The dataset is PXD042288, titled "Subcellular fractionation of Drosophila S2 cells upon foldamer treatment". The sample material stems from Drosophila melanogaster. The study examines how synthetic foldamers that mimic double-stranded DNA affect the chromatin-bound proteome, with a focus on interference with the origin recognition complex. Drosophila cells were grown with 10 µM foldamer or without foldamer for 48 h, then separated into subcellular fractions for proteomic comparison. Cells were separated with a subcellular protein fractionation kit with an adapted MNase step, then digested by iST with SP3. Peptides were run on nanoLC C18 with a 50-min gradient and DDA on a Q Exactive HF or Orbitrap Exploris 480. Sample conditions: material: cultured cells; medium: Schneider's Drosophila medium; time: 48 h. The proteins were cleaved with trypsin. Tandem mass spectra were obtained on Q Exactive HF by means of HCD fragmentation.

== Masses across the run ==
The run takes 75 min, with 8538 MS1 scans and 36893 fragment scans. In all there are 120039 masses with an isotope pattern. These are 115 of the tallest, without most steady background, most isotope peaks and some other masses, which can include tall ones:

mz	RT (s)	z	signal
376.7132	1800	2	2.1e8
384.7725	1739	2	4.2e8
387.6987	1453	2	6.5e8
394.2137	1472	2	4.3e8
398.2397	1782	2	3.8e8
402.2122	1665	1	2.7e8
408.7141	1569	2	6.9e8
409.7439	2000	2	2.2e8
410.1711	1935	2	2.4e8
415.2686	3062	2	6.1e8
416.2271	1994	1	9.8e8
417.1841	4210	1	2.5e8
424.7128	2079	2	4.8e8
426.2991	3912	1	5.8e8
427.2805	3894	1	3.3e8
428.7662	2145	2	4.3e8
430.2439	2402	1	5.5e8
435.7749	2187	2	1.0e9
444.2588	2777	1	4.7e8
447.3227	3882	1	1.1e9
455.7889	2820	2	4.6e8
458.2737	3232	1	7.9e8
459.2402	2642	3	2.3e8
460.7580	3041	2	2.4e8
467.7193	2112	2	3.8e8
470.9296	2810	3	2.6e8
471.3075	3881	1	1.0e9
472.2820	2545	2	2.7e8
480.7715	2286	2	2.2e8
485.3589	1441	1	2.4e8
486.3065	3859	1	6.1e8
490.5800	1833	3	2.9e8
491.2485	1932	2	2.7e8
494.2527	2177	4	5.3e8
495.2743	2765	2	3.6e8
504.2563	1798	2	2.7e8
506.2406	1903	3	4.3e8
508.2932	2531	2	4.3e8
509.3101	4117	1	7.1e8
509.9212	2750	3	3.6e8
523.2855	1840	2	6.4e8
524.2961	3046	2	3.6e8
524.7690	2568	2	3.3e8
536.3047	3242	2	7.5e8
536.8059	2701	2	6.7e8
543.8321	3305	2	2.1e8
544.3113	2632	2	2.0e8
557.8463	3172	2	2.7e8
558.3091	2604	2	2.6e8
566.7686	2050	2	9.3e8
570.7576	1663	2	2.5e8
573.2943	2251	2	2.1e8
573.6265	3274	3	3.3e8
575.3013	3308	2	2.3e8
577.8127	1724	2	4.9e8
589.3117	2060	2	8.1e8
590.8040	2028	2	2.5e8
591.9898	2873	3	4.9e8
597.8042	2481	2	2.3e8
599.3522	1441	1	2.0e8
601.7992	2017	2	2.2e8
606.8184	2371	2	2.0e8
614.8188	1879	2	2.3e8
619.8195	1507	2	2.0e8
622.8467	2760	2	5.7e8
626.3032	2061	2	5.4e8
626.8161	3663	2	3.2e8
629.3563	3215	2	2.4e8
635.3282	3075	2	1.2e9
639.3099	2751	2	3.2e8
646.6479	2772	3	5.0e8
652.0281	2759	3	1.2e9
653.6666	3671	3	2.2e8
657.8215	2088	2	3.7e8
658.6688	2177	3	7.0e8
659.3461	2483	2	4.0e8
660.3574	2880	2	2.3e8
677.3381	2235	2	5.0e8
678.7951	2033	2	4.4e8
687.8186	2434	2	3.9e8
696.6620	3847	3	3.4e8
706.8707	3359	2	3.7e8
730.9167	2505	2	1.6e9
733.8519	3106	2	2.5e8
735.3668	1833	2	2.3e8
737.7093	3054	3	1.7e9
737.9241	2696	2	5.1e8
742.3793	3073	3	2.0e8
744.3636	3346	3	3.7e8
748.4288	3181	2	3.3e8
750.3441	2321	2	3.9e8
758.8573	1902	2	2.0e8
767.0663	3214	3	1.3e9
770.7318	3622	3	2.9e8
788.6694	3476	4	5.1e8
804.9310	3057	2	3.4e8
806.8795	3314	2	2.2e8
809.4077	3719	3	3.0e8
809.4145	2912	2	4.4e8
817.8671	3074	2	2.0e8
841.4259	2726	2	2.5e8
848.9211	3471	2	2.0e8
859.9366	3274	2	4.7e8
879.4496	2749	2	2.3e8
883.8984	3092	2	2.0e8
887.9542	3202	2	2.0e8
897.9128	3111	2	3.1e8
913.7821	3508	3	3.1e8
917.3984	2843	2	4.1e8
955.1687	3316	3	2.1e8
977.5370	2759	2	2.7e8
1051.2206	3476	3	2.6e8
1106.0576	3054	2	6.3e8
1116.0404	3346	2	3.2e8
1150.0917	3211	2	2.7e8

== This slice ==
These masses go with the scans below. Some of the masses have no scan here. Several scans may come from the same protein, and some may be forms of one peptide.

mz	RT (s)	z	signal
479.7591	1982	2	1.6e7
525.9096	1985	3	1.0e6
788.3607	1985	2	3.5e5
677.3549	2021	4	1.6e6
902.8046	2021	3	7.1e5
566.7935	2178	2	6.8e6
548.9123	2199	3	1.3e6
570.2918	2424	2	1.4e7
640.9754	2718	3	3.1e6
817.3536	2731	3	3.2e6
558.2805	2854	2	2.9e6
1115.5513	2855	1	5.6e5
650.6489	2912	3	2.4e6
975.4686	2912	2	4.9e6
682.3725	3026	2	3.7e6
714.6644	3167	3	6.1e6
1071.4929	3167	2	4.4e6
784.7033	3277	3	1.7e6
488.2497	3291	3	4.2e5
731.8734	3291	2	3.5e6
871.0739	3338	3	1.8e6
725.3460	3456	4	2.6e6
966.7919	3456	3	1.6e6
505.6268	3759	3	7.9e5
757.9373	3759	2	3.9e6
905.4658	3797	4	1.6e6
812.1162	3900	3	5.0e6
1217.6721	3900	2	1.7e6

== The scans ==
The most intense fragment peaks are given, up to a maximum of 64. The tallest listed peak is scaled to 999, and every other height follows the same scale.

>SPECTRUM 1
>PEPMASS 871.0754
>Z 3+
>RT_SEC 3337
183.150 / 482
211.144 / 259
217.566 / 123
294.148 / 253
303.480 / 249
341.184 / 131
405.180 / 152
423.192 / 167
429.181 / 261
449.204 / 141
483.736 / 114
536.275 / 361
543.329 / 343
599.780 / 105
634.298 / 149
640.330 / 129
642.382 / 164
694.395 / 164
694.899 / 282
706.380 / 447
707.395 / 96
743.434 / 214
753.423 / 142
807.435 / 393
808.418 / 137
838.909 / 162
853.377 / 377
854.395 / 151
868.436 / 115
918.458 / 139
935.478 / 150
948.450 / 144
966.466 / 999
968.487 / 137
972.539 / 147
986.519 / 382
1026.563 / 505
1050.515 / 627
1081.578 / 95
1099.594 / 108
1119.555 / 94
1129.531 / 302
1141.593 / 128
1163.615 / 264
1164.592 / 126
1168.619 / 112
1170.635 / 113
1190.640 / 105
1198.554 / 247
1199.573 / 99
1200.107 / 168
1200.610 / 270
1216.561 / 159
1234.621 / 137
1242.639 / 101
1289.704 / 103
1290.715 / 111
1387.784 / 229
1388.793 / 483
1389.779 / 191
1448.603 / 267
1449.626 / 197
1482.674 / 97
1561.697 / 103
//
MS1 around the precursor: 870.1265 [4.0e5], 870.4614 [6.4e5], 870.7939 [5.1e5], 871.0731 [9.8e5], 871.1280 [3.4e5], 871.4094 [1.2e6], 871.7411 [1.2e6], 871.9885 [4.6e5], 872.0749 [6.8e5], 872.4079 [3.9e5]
Best hit: AATNGHSVDIYSC[+58.0055]ALDQTGLLEM[+15.9949]K, probability 0.90
Protein: Protein transport protein SEC23 (Sec23, A0A0B4K5Z8)
Peak identities:
y2: 294.148
y3-H2O: 405.180
y3: 423.192
b10++: 483.736
y4: 536.275
b12-H2O++: 599.780
y6-CH4SO: 642.382
y6: 706.380
y7-CH4SO: 743.434
y7: 807.435
b9: 853.377
y8-NH3: 918.458
y8: 935.478
b10-H2O: 948.450
b10: 966.466
y9-CH4SO: 986.519
y9: 1050.515
y10-CH4SO: 1099.594
b11: 1129.531
y10: 1163.615
y11-CH4SO: 1170.635
b12-H2O: 1198.554
b12: 1216.561
y11: 1234.621
b14: 1448.603
y13: 1482.674
b15: 1561.697

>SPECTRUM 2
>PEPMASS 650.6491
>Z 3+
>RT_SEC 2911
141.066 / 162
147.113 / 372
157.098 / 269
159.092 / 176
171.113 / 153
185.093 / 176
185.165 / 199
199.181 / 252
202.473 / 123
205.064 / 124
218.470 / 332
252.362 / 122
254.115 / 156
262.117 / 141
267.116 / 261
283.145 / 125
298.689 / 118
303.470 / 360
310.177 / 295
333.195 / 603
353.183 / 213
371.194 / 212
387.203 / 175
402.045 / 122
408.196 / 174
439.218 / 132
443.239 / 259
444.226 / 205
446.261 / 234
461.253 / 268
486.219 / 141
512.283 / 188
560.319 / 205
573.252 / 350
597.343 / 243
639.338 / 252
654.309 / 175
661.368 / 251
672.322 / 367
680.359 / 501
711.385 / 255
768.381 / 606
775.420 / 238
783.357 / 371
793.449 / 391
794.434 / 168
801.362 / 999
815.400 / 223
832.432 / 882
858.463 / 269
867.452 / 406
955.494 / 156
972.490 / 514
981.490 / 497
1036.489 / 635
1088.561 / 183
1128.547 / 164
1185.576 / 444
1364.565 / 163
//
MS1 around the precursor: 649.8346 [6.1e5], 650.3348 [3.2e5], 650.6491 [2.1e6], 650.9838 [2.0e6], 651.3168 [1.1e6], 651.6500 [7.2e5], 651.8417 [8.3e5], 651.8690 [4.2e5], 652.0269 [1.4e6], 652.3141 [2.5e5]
Best hit: SPSVSDVEIGM(ox)GNTVQWK, probability 0.99
Protein: Protein transport protein SEC23 (Sec23, A0A0B4K5Z8)
Peak identities:
y1: 147.113
a2: 157.098
W immonium: 159.092
IG internal: 171.113
b2: 185.093
GM(ox) internal: 205.064
b3-H2O: 254.115
y2: 333.195
b4-H2O: 353.183
b4: 371.194
y3-H2O: 443.239
y3-NH3: 444.226
y3: 461.253
PSVSD internal: 486.219
y4: 560.319
b6: 573.252
b7-H2O: 654.309
y5: 661.368
b7: 672.322
y6: 775.420
b8-H2O: 783.357
b8: 801.362
y7-NH3: 815.400
y7: 832.432
y9-CH4SO: 972.490
y9: 1036.489

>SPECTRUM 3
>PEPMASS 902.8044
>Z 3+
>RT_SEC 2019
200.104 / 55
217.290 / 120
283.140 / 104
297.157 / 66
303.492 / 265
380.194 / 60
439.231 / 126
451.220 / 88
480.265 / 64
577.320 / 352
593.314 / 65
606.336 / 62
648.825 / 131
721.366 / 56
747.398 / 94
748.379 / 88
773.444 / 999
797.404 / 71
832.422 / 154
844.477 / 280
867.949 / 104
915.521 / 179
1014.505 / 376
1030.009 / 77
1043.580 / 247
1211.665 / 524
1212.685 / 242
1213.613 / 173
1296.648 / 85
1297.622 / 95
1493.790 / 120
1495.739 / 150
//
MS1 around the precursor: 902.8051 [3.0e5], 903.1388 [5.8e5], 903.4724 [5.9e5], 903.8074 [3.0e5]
Best hit: GAAPGPQQQQHLPGQPAGAAAPVPPAHR, probability 0.90
Protein: Protein transport protein SEC23 (Sec23, A0A0B4K5Z8)
Peak identities:
b3: 200.104
GPQ internal: 283.140
b4: 297.157
PGPQ internal: 380.194
PAGAAA internal: 439.231
y4: 480.265
y5: 577.320
y13++: 606.336
y16++: 747.398
b15++: 748.379
y7: 773.444
b17++: 832.422
y8: 844.477
y9: 915.521
y11: 1043.580
y13: 1211.665
b12: 1213.613
y16: 1493.790
b15: 1495.739

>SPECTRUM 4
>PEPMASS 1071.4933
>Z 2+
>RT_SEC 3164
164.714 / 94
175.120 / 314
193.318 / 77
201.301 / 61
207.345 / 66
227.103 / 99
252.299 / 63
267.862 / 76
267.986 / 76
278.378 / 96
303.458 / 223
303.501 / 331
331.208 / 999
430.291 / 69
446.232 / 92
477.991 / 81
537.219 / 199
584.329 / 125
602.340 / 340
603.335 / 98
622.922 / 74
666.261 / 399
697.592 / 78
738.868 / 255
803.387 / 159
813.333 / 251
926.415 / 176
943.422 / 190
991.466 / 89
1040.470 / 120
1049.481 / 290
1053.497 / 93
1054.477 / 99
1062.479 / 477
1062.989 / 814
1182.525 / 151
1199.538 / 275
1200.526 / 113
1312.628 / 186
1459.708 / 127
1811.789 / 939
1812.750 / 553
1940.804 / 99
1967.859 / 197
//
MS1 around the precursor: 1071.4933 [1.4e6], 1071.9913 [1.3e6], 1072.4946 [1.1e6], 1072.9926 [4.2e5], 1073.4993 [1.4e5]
Best hit: (ac)-TTYEEFIQQNEDRDGVR, probability 0.99
Protein: Protein transport protein SEC23 (Sec23, A0A0B4K5Z8)
Peak identities:
y1: 175.120
b2-H2O: 227.103
y3: 331.208
y4: 446.232
b4: 537.219
y5-H2O: 584.329
y5: 602.340
b5: 666.261
y12++: 738.868
y13++: 803.387
b6: 813.333
b7: 926.415
y8-NH3: 943.422
y16-NH3++: 991.466
b8: 1054.477
prec-H2O++: 1062.479
prec-NH3++: 1062.989
b9: 1182.525
y10-NH3: 1199.538
y11-NH3: 1312.628
y12-NH3: 1459.708
b14: 1811.789
b16: 1967.859

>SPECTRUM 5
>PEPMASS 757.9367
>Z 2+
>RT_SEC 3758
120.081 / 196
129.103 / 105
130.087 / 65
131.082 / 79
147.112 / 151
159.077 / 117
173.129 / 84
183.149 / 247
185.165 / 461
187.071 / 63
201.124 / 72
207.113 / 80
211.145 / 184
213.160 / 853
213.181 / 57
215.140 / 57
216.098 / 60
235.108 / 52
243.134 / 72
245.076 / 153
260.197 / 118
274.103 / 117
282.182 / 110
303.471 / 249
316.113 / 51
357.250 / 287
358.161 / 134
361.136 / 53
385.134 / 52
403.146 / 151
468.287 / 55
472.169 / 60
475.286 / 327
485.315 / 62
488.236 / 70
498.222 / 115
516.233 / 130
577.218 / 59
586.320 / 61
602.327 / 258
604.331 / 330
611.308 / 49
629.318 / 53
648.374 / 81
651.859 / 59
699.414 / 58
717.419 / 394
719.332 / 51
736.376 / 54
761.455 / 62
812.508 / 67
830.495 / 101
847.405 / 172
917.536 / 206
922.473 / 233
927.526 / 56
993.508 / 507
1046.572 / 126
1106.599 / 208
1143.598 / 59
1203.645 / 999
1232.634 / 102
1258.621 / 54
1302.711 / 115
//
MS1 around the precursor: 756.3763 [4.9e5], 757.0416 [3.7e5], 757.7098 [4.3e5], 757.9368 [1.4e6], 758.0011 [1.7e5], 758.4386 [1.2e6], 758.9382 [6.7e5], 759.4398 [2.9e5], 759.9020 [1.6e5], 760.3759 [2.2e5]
Best hit: LVVPLAC[+58.0055]LYQPLK, probability 0.90
Protein: Protein transport protein SEC23 (Sec23, A0A0B4K5Z8)
Peak identities:
y1-H2O: 129.103
y1-NH3: 130.087
y1: 147.112
PL-CO internal: 183.149
a2: 185.165
PL internal: 211.145
b2: 213.160
y2: 260.197
PLA internal: 282.182
y3: 357.250
y4-NH3: 468.287
y4: 485.315
y10++: 602.327
y5: 648.374
y11++: 651.859
y6: 761.455
y7: 922.473
y8: 993.508
y9: 1106.599
y10: 1203.645
y11: 1302.711
Likely also present: SADELLSFSSGEESLLESQIK, charge 3, m/z 757.04; its peaks: b2 159.077, b3 274.103, b4 403.146, y4 475.286, b5 516.233, y5 604.331, b6 629.318, y6 717.419, y7 830.495, y8 917.536, y9 1046.572, y11 1232.634

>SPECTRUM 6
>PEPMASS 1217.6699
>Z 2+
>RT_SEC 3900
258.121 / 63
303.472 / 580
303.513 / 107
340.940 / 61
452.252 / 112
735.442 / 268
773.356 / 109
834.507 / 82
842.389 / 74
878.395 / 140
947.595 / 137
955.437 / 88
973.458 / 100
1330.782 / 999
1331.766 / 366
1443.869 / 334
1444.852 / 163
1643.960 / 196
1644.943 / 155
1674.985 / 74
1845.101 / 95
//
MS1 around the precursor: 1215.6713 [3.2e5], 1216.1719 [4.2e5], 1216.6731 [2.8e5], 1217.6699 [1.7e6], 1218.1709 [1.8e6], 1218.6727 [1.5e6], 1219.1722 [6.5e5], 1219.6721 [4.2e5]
Best hit: DSLQM(ox)SLSLLPTNALVGLITFGK, probability 0.90
Protein: Protein transport protein SEC23 (Sec23, A0A0B4K5Z8)
Peak identities:
y4: 452.252
y7: 735.442
b7-H2O: 773.356
y8: 834.507
b8: 878.395
y9: 947.595
b9-H2O: 973.458
y13: 1330.782
y14: 1443.869
y16: 1643.960

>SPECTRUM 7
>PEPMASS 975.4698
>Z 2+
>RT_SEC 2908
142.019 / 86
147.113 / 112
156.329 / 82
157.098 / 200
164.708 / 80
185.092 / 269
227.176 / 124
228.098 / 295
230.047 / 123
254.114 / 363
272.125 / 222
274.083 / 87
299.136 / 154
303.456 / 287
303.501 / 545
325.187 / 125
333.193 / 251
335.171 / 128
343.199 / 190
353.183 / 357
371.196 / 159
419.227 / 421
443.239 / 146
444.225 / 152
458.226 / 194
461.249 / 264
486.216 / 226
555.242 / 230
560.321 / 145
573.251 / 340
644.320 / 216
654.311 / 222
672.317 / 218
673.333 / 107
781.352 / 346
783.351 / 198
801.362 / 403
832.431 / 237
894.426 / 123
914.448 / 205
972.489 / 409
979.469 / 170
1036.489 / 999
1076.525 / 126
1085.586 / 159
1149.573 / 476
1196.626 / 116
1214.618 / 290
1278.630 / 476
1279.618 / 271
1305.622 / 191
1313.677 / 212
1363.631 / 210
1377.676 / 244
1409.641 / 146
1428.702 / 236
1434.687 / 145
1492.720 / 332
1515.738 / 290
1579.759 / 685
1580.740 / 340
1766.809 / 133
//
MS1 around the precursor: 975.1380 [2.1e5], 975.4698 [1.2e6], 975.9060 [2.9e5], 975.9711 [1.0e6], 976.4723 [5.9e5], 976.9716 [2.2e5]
Same neutral mass as scan 2, at another charge and at about the same time. The peaks in common include that scan's b7, b8, y1, y2, y3, y4, y7 and y9.
Best hit: SPSVSDVEIGM(ox)GNTVQWK, probability 0.99
Protein: Protein transport protein SEC23 (Sec23, A0A0B4K5Z8)
Peak identities:
y1: 147.113
a2: 157.098
b2: 185.092
b3-H2O: 254.114
b3: 272.125
y2: 333.193
a4: 343.199
b4-H2O: 353.183
b4: 371.196
y3-H2O: 443.239
y3-NH3: 444.225
b5: 458.226
y3: 461.249
b6-H2O: 555.242
y4: 560.321
b6: 573.251
b7-H2O: 654.311
b7: 672.317
b8-H2O: 783.351
b8: 801.362
y7: 832.431
b9: 914.448
y9-CH4SO: 972.489
y8: 979.469
y9: 1036.489
y10: 1149.573
y11-CH4SO: 1214.618
y11: 1278.630
y12: 1377.676
y13: 1492.720
y14-CH4SO: 1515.738
y14: 1579.759

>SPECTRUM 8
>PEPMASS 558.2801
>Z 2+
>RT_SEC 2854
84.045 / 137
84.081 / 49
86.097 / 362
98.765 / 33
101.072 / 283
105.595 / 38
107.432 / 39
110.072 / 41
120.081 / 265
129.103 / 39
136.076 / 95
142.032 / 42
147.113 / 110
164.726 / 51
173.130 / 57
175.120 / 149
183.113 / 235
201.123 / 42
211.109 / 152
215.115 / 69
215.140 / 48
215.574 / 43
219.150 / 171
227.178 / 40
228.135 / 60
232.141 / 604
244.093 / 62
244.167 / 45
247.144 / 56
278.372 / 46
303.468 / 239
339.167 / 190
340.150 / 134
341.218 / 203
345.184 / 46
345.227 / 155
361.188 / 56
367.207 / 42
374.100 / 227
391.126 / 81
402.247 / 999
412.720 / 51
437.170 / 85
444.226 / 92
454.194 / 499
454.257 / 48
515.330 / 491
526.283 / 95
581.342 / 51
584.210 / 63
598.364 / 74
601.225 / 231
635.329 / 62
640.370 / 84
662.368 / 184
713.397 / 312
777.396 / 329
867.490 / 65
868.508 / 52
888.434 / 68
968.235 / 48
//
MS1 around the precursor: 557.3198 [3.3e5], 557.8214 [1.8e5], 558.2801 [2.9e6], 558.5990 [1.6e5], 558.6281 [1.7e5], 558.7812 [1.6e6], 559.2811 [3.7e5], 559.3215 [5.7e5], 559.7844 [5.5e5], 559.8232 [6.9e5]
Best hit: (pyro)-QVQDM(ox)LGIGR, probability 0.99
Protein: Protein transport protein SEC23 (Sec23, A0A0B4K5Z8)
Peak identities:
a1: 84.045
L/I immonium: 86.097
Q immonium: 101.072
y1: 175.120
a2: 183.113
b2: 211.109
y2-NH3: 215.115
VQ internal: 228.135
y2: 232.141
QD internal: 244.093
b3: 339.167
y3: 345.227
QDM(ox) internal: 391.126
y4: 402.247
b4-NH3: 437.170
y8-H2O++: 444.226
b4: 454.194
y5: 515.330
prec-CH4SO++: 526.283
b5-NH3: 584.210
y6-CH4SO: 598.364
b5: 601.225
y6: 662.368
y7-CH4SO: 713.397
y7: 777.396
y8-NH3: 888.434
Likely also present: FVNLGIEPPK, charge 2, m/z 557.32; its peaks: y1 147.113, y2 244.167, b2 247.144, y3 341.218, b3 361.188, y6 640.370, y8 867.490

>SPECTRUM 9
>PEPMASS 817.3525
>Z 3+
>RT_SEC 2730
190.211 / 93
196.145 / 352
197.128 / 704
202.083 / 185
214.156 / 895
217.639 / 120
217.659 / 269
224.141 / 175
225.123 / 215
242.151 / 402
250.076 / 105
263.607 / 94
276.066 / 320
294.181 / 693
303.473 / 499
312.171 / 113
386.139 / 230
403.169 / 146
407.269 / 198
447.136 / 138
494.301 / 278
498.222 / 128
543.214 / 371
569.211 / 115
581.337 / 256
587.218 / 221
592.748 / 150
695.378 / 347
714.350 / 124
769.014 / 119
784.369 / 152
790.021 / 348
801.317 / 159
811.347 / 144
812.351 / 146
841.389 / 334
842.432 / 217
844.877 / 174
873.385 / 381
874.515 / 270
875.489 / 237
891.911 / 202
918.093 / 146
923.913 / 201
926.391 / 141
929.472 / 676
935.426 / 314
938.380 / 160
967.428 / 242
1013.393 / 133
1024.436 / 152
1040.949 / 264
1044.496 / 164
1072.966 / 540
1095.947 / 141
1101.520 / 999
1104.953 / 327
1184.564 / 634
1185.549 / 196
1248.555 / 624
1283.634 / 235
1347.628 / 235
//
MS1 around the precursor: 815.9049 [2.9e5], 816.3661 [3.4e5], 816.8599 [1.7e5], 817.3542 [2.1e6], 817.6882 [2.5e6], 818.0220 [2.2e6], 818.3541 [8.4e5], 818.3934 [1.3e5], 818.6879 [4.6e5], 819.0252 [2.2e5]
Best hit: QLC[+58.0055]NSTGGHM[+15.9949]VM[+15.9949]GDSFNSSLFK, probability 0.90
Protein: Protein transport protein SEC23 (Sec23, A0A0B4K5Z8)
Peak identities:
NS internal: 202.083
a2: 214.156
b2-H2O: 224.141
b2-NH3: 225.123
b2: 242.151
C[+58.0055]N internal: 276.066
y2: 294.181
b3-NH3: 386.139
b3: 403.169
y3: 407.269
y4: 494.301
b10-H2O++: 543.214
y5: 581.337
b5-NH3: 587.218
b11-H2O++: 592.748
y6: 695.378
b8-H2O: 801.317
prec-H2O+++: 811.347
y16-CH4SO++: 841.389
y7: 842.432
y15++: 844.877
y16++: 873.385
y17-CH4SO++: 891.911
y17++: 923.913
y8: 929.472
y18-CH4SO++: 935.426
b9-H2O: 938.380
y18++: 967.428
b19-H2O++: 1013.393
y19++: 1024.436
y9: 1044.496
y20-H2O++: 1095.947
y10: 1101.520
y20++: 1104.953
y11-CH4SO: 1184.564
y11: 1248.555
y12-CH4SO: 1283.634
y12: 1347.628

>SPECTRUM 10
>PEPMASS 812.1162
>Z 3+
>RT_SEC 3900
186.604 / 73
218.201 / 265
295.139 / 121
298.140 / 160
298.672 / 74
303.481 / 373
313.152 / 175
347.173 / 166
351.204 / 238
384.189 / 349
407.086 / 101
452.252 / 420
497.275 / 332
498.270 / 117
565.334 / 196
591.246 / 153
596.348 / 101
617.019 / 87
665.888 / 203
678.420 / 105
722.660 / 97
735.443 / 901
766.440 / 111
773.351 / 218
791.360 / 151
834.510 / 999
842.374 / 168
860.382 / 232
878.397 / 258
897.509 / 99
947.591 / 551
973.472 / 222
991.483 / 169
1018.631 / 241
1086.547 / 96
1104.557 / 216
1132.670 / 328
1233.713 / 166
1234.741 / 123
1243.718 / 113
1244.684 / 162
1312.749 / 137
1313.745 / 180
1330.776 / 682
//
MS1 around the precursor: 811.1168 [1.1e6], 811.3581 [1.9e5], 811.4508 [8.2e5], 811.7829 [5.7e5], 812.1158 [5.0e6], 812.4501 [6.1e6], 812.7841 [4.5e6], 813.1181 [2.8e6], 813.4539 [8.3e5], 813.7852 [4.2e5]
Same neutral mass as scan 6, in a different charge state and at about the same time. Recurring here: scan 6's b8, y4, y7, y8, y9 and y13.
Best hit: DSLQM(ox)SLSLLPTNALVGLITFGK, probability 0.99
Protein: Protein transport protein SEC23 (Sec23, A0A0B4K5Z8)
Peak identities:
PTN-H2O internal: 295.139
b3-H2O: 298.140
PTN internal: 313.152
y3: 351.204
PTNA internal: 384.189
y4: 452.252
PTNAL internal: 497.275
y5: 565.334
b5: 591.246
y13++: 665.888
y6: 678.420
y7: 735.443
b7-H2O: 773.351
b7: 791.360
y8: 834.510
b8-H2O: 860.382
b8: 878.397
y9: 947.591
b9-H2O: 973.472
b9: 991.483
y10: 1018.631
b10-H2O: 1086.547
b10: 1104.557
y11: 1132.670
y12: 1233.713
y13-H2O: 1312.749
y13-NH3: 1313.745
y13: 1330.776

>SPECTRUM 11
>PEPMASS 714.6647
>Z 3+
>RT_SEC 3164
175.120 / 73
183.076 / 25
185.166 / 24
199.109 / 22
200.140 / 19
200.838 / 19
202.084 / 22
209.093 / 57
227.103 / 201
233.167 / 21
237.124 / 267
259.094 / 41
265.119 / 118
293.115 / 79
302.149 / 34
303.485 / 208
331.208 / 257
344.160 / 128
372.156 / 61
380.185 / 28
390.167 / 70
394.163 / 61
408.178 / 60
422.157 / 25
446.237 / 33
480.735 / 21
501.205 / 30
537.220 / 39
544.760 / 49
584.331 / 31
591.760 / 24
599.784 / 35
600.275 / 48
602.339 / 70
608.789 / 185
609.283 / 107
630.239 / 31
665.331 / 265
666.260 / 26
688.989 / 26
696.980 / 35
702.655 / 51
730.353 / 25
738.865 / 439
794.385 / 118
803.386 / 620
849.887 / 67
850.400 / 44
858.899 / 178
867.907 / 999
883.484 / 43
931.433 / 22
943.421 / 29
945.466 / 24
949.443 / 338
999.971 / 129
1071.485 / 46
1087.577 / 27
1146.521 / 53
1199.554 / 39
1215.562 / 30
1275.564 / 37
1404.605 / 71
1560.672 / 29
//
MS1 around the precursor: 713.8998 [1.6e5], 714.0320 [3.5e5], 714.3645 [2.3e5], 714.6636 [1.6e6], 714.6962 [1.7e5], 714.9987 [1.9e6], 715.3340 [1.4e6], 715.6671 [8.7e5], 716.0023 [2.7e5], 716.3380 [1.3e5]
Same neutral mass as scan 4, in a different charge state and at about the same time. Recurring here: that scan's b4, b5, y1, y3, y4, y5, y12++ and y13++.
Best hit: (ac)-TTYEEFIQQNEDRDGVR, probability 0.99
Protein: Protein transport protein SEC23 (Sec23, A0A0B4K5Z8)
Peak identities:
y1: 175.120
b2-H2O: 227.103
TY-CO internal: 237.124
EE internal: 259.094
TY internal: 265.119
YE internal: 293.115
y3: 331.208
a3: 380.185
b3-H2O: 390.167
TYE internal: 394.163
b3: 408.178
YEE internal: 422.157
y4: 446.237
y8++: 480.735
b4: 537.220
y9++: 544.760
y5-H2O: 584.331
y10-H2O++: 599.784
y10-NH3++: 600.275
y5: 602.339
y10++: 608.789
y11++: 665.331
b5: 666.260
y12-NH3++: 730.353
y12++: 738.865
y13-H2O++: 794.385
y13++: 803.386
y14-H2O++: 858.899
y14++: 867.907
y8-NH3: 943.421
y15++: 949.443
y16++: 999.971
y9-NH3: 1071.485
y10-NH3: 1199.554

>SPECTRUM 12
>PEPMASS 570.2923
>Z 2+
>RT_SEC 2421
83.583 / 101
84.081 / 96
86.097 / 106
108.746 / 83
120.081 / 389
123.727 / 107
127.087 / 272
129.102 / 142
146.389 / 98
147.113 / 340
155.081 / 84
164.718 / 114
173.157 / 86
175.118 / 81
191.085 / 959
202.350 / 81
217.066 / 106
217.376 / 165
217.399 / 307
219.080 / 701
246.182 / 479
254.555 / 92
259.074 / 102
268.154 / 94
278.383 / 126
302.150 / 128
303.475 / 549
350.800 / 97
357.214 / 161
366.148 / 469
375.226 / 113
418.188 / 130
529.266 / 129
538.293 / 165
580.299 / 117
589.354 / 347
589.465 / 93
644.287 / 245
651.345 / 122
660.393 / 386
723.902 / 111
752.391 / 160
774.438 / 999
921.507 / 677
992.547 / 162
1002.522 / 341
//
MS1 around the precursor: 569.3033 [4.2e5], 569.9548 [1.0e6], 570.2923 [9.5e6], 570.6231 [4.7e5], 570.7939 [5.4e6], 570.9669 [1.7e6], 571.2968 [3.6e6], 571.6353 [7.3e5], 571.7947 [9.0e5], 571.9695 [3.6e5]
Best hit: M(ox)AFNATLEVK, probability 0.99
Protein: Protein transport protein SEC23 (Sec23, A0A0B4K5Z8)
Peak identities:
K-NH3 immonium: 84.081
L/I immonium: 86.097
F immonium: 120.081
y1-H2O: 129.102
y1: 147.113
b2-CH4SO: 155.081
a2: 191.085
b2: 219.080
y2: 246.182
b3-CH4SO: 302.150
y3-H2O: 357.214
b3: 366.148
y3: 375.226
prec-CH4SO++: 538.293
y5: 589.354
y6: 660.393
y7: 774.438
y8: 921.507
y9: 992.547

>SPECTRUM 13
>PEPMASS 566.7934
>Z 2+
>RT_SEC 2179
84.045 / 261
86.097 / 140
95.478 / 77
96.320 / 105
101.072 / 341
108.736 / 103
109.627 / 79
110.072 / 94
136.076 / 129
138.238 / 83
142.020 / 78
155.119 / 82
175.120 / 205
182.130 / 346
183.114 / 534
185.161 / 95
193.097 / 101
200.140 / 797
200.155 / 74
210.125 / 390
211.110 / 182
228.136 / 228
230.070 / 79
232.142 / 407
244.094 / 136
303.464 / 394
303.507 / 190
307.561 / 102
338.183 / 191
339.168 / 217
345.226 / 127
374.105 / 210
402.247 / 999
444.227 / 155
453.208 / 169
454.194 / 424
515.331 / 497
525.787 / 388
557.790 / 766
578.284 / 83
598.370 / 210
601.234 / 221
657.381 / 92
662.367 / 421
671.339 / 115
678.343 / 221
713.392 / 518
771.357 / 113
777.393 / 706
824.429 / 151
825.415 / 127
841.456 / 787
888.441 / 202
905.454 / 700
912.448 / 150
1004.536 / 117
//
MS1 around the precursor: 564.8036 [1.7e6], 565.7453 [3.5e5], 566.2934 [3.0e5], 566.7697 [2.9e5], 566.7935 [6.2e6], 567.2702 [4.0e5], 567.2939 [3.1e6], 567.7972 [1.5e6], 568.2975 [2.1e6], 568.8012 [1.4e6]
Against scan 8, this peptide measures about 17.03 Da heavier. Shared peaks include scan 8's y1, y2, y3, y4, y5, y6 and y7. Moved by the same mass: scan 8's b2 to 228.136.
Best hit: QVQDM(ox)LGIGR, probability 0.99
Protein: Protein transport protein SEC23 (Sec23, A0A0B4K5Z8)
Peak identities:
Q-NH3 immonium: 84.045
L/I immonium: 86.097
a1: 101.072
y1: 175.120
a2: 200.140
b2-H2O: 210.125
b2-NH3: 211.110
b2: 228.136
y2: 232.142
QD internal: 244.094
b3-H2O: 338.183
b3-NH3: 339.168
y3: 345.226
y4: 402.247
y8-H2O++: 444.227
b4-H2O: 453.208
b4-NH3: 454.194
y5: 515.331
prec-H2O++: 557.790
y6-CH4SO: 598.370
b5-NH3: 601.234
y6: 662.367
y7-CH4SO: 713.392
y7: 777.393
y8-CH4SO: 841.456
y8: 905.454
y9: 1004.536

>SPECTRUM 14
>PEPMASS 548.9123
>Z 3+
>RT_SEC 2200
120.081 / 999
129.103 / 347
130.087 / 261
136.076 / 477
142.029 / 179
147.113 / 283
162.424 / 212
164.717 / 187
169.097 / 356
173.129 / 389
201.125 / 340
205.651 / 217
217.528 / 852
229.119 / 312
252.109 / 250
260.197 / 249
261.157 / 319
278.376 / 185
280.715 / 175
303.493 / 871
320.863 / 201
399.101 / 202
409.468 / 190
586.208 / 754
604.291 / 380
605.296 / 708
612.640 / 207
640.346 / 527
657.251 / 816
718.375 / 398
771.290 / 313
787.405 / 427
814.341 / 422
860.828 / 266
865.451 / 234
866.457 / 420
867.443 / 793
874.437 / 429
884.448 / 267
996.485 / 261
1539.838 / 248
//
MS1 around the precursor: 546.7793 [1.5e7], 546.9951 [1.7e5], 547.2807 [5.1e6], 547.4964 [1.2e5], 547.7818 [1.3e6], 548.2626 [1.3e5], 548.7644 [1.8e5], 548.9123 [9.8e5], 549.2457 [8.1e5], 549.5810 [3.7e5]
Best hit: HM(ox)WDANSFENHIK, probability 0.99
Protein: Zinc finger protein on ecdysone puffs (Pep, P41073)
Peak identities:
F immonium: 120.081
y1-H2O: 129.103
y1-NH3: 130.087
y1: 147.113
y2: 260.197
b4: 586.208
y5: 640.346
b5: 657.251
b6: 771.290
y6: 787.405
y7: 874.437

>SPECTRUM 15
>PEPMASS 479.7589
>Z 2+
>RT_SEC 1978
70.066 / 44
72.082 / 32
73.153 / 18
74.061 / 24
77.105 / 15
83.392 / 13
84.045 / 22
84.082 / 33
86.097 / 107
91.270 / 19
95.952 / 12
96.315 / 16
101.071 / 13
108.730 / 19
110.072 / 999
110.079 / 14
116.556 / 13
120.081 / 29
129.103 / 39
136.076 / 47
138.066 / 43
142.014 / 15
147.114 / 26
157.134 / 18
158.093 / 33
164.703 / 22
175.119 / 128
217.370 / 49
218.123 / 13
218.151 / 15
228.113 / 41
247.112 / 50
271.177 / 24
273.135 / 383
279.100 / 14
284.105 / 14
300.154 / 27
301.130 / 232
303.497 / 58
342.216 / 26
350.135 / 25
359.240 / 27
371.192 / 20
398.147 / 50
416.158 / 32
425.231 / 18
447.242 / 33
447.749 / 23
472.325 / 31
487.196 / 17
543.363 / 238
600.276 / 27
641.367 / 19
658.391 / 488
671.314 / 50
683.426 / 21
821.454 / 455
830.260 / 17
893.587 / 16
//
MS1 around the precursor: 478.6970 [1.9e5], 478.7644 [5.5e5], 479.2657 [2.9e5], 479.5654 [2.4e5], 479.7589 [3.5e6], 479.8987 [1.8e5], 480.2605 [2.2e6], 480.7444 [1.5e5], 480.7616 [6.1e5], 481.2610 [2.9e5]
Best hit: HYDALALR, probability 0.99
Protein: Protein transport protein SEC23 (Sec23, A0A0B4K5Z8)
Peak identities:
L/I immonium: 86.097
H immonium: 110.072
Y immonium: 136.076
y1-NH3: 158.093
y1: 175.119
y2-NH3: 271.177
a2: 273.135
YD internal: 279.100
DAL internal: 300.154
b2: 301.130
y3-NH3: 342.216
YDA internal: 350.135
y3: 359.240
DALA internal: 371.192
b3-H2O: 398.147
b3: 416.158
y4: 472.325
b4: 487.196
y5: 543.363
b5: 600.276
y6-NH3: 641.367
y6: 658.391
b6: 671.314
y7: 821.454

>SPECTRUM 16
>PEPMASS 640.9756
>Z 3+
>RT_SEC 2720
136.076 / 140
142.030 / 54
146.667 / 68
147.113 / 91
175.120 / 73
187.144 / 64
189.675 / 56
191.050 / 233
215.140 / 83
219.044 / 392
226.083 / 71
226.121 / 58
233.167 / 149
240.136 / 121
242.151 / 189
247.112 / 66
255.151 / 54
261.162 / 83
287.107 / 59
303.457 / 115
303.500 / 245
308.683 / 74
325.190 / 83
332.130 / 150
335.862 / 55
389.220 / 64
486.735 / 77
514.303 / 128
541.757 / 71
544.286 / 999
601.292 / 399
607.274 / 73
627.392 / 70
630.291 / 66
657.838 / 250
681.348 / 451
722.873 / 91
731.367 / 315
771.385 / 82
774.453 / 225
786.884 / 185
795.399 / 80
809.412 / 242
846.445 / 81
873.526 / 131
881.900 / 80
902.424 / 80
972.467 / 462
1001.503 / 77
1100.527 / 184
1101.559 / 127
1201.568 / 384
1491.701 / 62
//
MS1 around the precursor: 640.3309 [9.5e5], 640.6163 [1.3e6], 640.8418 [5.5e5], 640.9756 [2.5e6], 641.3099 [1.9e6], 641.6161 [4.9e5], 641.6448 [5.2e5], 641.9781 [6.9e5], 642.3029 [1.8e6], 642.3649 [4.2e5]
Best hit: GC[+58.0055]IQFITQYQHPSGQR, probability 0.90
Protein: Protein transport protein SEC23 (Sec23, A0A0B4K5Z8)
Peak identities:
Y immonium: 136.076
y1: 175.120
IT-CO internal: 187.144
a2: 191.050
IT internal: 215.140
b2: 219.044
FI-CO internal: 233.167
IQ internal: 242.151
FI internal: 261.162
b3: 332.130
IQF internal: 389.220
y8++: 486.735
y9-H2O++: 541.757
y5: 544.286
y10++: 601.292
y11++: 657.838
y6: 681.348
y12++: 731.367
y13-NH3++: 786.884
y13++: 795.399
y7: 809.412
y8: 972.467
y9: 1100.527
y10: 1201.568

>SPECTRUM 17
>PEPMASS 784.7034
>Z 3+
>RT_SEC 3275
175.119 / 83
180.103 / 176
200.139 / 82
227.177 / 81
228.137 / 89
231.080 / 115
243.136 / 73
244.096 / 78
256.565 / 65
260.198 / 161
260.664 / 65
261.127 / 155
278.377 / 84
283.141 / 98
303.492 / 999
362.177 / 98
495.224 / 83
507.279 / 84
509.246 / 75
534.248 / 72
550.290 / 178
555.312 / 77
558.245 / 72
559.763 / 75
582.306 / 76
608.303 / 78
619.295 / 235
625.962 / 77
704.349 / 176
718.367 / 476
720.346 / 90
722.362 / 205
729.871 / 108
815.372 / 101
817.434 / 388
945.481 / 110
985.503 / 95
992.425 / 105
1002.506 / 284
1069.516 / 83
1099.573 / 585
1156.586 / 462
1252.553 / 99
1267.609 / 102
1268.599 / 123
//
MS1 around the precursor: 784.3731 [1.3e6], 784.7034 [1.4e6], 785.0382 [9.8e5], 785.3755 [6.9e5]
Best hit: IM[+15.9949]TFVGGPC[+58.0055]SQGPGQVVDDELK as its M+1 isotope, probability 0.90
Protein: Protein transport protein SEC23 (Sec23, A0A0B4K5Z8)
Peak identities:
QV-CO internal: 200.139
QV internal: 228.137
EL internal: 243.136
y2: 260.198
b2: 261.127
QGP internal: 283.141
b3: 362.177
b4: 509.246
y10++: 550.290
b5: 608.303
y5: 619.295
b7-H2O: 704.349
y6: 718.367
b7: 722.362
y15++: 815.372
y7: 817.434
y8: 945.481
y9-NH3: 985.503
y9: 1002.506
y10: 1099.573
y11: 1156.586
b12: 1252.553
y12-NH3: 1267.609

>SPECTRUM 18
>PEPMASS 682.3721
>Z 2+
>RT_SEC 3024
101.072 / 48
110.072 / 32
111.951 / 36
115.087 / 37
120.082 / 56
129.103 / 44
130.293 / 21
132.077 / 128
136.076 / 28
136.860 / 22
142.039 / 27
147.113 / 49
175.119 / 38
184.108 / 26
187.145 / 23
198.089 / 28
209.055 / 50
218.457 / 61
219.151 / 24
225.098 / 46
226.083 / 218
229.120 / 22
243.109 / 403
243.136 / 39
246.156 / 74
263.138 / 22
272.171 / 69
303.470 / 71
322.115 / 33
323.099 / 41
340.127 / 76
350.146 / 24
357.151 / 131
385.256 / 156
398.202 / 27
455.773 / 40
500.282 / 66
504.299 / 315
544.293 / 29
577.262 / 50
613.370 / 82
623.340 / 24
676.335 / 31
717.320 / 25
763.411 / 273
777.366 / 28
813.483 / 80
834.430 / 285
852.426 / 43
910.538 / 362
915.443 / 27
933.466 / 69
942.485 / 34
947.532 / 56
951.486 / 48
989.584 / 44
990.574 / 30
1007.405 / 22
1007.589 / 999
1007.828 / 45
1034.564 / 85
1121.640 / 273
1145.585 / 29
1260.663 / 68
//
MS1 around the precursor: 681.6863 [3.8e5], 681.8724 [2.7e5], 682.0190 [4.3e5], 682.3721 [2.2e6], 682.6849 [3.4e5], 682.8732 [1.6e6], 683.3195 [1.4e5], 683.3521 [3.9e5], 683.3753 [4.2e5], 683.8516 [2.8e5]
Best hit: NQNPPSLLDLPR, probability 0.99
Protein: Zinc finger protein on ecdysone puffs (Pep, P41073)
Peak identities:
Q immonium: 101.072
y1: 175.119
b2-H2O: 225.098
b2-NH3: 226.083
LD internal: 229.120
b2: 243.109
y2: 272.171
b3-NH3: 340.127
b3: 357.151
y3: 385.256
y8++: 455.773
y4: 500.282
y9++: 504.299
y5: 613.370
PPSLLD internal: 623.340
y7: 813.483
y8: 910.538
y9-H2O: 989.584
y9-NH3: 990.574
y9: 1007.589
y10: 1121.640

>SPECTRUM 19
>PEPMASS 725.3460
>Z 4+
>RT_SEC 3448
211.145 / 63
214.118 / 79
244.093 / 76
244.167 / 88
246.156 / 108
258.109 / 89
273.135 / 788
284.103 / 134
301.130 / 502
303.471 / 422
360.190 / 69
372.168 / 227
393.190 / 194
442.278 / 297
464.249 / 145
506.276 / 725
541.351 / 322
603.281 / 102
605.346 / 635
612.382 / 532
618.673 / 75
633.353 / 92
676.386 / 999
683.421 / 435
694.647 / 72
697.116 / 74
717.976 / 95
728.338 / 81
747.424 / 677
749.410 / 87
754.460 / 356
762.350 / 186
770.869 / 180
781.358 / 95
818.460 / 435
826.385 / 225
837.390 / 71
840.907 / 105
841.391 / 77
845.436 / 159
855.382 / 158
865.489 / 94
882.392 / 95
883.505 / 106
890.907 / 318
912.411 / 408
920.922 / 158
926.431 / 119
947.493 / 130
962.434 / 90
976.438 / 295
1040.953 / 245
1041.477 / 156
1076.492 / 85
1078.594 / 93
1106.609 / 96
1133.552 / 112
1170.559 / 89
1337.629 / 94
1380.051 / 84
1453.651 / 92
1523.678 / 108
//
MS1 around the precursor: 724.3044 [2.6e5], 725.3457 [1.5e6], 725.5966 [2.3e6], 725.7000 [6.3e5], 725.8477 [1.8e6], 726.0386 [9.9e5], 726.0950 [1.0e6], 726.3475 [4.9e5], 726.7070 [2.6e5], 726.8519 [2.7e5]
Best hit: NWADATSNVHHISAGFDQEAAAVLM(ox)AR, probability 0.90
Protein: Protein transport protein SEC23 (Sec23, A0A0B4K5Z8)
Peak identities:
NV internal: 214.118
DQ internal: 244.093
y2: 246.156
QE internal: 258.109
a2: 273.135
b2-NH3: 284.103
b2: 301.130
b3: 372.168
y3: 393.190
y4-CH4SO: 442.278
y4: 506.276
y5: 605.346
y6-CH4SO: 612.382
y6: 676.386
y7-CH4SO: 683.421
b20+++: 717.976
y7: 747.424
y8-CH4SO: 754.460
b15++: 781.358
y8: 818.460
y9-CH4SO: 883.505
b17++: 912.411
y9: 947.493
b18++: 976.438
b19++: 1040.953
b20++: 1076.492
y12: 1337.629

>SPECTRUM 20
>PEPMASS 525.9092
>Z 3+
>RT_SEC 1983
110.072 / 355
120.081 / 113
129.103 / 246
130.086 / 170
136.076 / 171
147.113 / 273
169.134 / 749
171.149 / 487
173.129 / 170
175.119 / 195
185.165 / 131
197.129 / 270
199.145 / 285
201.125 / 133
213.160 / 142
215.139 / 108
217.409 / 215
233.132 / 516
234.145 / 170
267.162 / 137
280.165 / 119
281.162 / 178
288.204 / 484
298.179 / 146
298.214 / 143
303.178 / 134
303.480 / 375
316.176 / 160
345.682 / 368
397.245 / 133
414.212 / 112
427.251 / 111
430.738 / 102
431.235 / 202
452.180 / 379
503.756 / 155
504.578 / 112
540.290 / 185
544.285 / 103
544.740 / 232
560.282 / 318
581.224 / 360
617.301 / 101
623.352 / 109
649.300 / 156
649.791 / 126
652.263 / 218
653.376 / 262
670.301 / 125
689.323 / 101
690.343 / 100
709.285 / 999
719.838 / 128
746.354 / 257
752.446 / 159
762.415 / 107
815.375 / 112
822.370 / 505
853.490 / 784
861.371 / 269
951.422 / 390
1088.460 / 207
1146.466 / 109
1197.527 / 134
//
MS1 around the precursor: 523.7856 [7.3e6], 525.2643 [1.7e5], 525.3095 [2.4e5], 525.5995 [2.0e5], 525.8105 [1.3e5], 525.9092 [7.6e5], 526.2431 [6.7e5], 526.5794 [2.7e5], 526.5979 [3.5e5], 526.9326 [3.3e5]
Best hit: M[+15.9949]IQVHELGAEGC[+58.0055]SK, probability 0.90
Protein: Protein transport protein SEC23 (Sec23, A0A0B4K5Z8)
Peak identities:
H immonium: 110.072
y1-H2O: 129.103
y1-NH3: 130.086
y1: 147.113
b2-CH4SO: 197.129
a2: 233.132
y2: 234.145
y4: 452.180
prec-CH4SO+++: 504.578
y10++: 544.740
y5: 581.224
y12-H2O++: 649.300
y12-NH3++: 649.791
y6: 652.263
y7: 709.285
y8: 822.370
y10: 1088.460

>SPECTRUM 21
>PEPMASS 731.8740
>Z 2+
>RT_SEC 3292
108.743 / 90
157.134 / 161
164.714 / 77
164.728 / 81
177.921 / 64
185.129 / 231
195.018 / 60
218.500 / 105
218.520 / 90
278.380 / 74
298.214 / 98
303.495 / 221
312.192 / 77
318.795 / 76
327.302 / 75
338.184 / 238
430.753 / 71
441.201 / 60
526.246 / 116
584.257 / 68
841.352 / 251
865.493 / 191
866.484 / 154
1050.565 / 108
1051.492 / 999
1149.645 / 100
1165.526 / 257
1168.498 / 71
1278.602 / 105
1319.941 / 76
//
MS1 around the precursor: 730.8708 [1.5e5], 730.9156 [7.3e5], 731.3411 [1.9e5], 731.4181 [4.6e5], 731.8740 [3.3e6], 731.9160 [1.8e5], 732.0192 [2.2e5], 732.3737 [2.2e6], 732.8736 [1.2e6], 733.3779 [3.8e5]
Best hit: AILNPLC[+58.0055]QVDYR, probability 0.90
Protein: Protein transport protein SEC23 (Sec23, A0A0B4K5Z8)
Peak identities:
a2: 157.134
b2: 185.129
b3: 298.214
y2: 338.184
y8++: 526.246
y6: 841.352
y8: 1051.492
y9: 1165.526
y10: 1278.602

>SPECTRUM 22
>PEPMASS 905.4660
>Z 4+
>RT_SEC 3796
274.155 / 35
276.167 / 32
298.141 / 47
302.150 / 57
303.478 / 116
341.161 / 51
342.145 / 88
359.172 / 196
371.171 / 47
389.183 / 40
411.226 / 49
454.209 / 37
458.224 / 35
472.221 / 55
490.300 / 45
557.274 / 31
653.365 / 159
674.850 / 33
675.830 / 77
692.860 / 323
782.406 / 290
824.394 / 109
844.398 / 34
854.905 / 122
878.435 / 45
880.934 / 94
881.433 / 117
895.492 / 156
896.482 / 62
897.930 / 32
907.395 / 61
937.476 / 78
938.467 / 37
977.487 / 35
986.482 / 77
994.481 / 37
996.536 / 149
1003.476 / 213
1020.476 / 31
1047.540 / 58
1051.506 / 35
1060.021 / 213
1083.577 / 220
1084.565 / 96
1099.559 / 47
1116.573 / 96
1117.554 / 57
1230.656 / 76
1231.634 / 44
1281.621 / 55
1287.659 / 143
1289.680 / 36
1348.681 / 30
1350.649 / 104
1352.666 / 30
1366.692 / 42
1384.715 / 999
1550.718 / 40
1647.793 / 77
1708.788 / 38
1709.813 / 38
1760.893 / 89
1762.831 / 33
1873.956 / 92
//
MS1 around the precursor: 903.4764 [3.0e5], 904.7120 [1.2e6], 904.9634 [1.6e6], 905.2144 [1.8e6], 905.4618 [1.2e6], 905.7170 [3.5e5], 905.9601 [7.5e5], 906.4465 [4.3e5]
Best hit: NPFPPQYAAISEQHQPAELIPGFSTIEYTITR as its M+3 isotope, probability 0.99
Protein: Protein transport protein SEC23 (Sec23, A0A0B4K5Z8)
Peak identities:
y2: 276.167
PAE internal: 298.141
PGF internal: 302.150
b3-H2O: 341.161
b3-NH3: 342.145
b3: 359.172
PQY internal: 389.183
PAEL internal: 411.226
ISEQ internal: 458.224
y4: 490.300
PPQYA internal: 557.274
y5: 653.365
y12++: 692.860
y6: 782.406
b7: 844.398
b15++: 854.905
y7: 895.492
b9: 986.482
b18-H2O++: 994.481
y8: 996.536
b18++: 1003.476
b19-NH3++: 1051.506
b19++: 1060.021
y9: 1083.577
b10: 1099.559
b20++: 1116.573
y10: 1230.656
y11: 1287.659
b25-NH3++: 1352.666
y12-H2O: 1366.692
y12: 1384.715

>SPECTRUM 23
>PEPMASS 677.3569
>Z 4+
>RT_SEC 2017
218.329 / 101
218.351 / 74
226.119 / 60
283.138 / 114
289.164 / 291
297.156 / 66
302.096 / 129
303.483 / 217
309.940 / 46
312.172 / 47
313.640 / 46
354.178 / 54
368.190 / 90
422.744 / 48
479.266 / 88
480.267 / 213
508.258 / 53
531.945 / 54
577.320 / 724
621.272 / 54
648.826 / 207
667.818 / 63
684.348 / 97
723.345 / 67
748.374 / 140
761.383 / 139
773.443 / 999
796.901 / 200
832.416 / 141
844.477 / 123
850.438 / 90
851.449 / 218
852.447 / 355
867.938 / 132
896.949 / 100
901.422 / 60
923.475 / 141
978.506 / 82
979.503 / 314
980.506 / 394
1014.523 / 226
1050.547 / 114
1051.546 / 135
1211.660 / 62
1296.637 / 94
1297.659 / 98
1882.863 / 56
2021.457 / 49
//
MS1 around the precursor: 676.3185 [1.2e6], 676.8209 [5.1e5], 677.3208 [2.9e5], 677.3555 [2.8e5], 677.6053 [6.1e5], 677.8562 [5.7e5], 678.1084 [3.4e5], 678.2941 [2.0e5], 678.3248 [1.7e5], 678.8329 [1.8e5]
Same neutral mass as scan 3, at another charge and at about the same time. Recurring here: that scan's b4, b15++, b17++, y4, y5, y7, y8 and y13.
Best hit: GAAPGPQQQQHLPGQPAGAAAPVPPAHR, probability 0.90
Protein: Protein transport protein SEC23 (Sec23, A0A0B4K5Z8)
Peak identities:
PQ internal: 226.119
GPQ internal: 283.138
y5++: 289.164
b4: 297.156
b5: 354.178
y8++: 422.744
y4: 480.267
y5: 577.320
b14++: 684.348
b15++: 748.374
y7: 773.443
b16++: 796.901
b17++: 832.416
y8: 844.477
y13: 1211.660

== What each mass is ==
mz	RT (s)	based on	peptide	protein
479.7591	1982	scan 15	HYDALALR	Sec23
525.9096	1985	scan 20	M[+15.9949]IQVHELGAEGC[+58.0055]SK	Sec23
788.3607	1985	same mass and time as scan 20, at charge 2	M[+15.9949]IQVHELGAEGC[+58.0055]SK	Sec23
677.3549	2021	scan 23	GAAPGPQQQQHLPGQPAGAAAPVPPAHR	Sec23
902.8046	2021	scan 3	GAAPGPQQQQHLPGQPAGAAAPVPPAHR	Sec23
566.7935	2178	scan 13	QVQDM(ox)LGIGR	Sec23
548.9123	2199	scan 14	HM(ox)WDANSFENHIK	Pep
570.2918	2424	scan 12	M(ox)AFNATLEVK	Sec23
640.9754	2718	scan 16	GC[+58.0055]IQFITQYQHPSGQR	Sec23
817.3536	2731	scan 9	QLC[+58.0055]NSTGGHM[+15.9949]VM[+15.9949]GDSFNSSLFK	Sec23
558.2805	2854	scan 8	(pyro)-QVQDM(ox)LGIGR	Sec23
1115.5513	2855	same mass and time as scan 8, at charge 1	(pyro)-QVQDM(ox)LGIGR	Sec23
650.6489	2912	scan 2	SPSVSDVEIGM(ox)GNTVQWK	Sec23
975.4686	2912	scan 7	SPSVSDVEIGM(ox)GNTVQWK	Sec23
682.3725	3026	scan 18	NQNPPSLLDLPR	Pep
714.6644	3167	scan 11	(ac)-TTYEEFIQQNEDRDGVR	Sec23
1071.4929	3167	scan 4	(ac)-TTYEEFIQQNEDRDGVR	Sec23
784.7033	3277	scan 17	IM[+15.9949]TFVGGPC[+58.0055]SQGPGQVVDDELK as its M+1 isotope	Sec23
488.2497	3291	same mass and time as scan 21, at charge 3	AILNPLC[+58.0055]QVDYR	Sec23
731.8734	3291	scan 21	AILNPLC[+58.0055]QVDYR	Sec23
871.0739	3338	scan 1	AATNGHSVDIYSC[+58.0055]ALDQTGLLEM[+15.9949]K	Sec23
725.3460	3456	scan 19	NWADATSNVHHISAGFDQEAAAVLM(ox)AR	Sec23
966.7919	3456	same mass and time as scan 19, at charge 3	NWADATSNVHHISAGFDQEAAAVLM(ox)AR	Sec23
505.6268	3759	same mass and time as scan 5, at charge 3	LVVPLAC[+58.0055]LYQPLK	Sec23
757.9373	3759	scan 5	LVVPLAC[+58.0055]LYQPLK	Sec23
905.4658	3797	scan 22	NPFPPQYAAISEQHQPAELIPGFSTIEYTITR as its M+3 isotope	Sec23
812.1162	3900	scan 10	DSLQM(ox)SLSLLPTNALVGLITFGK	Sec23
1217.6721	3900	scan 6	DSLQM(ox)SLSLLPTNALVGLITFGK	Sec23

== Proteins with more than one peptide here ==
- Scans 1, 2, 3, 4, 5, 6, 7, 8, 9, 10, 11, 12, 13, 15, 16, 17, 19, 20, 21, 22 and 23: 16 peptides of Protein transport protein SEC23 (Sec23, A0A0B4K5Z8). These scans cover residues 2-18, 34-46, 68-79, 92-123, 149-185, 199-236, 294-315, 338-391, 408-417, 438-455, 485-500 and 510-536 of its 781 residues.
- Scans 14 and 18: 2 peptides of Zinc finger protein on ecdysone puffs (Pep, P41073). These scans cover residues 99-110 and 224-236 of its 716 residues.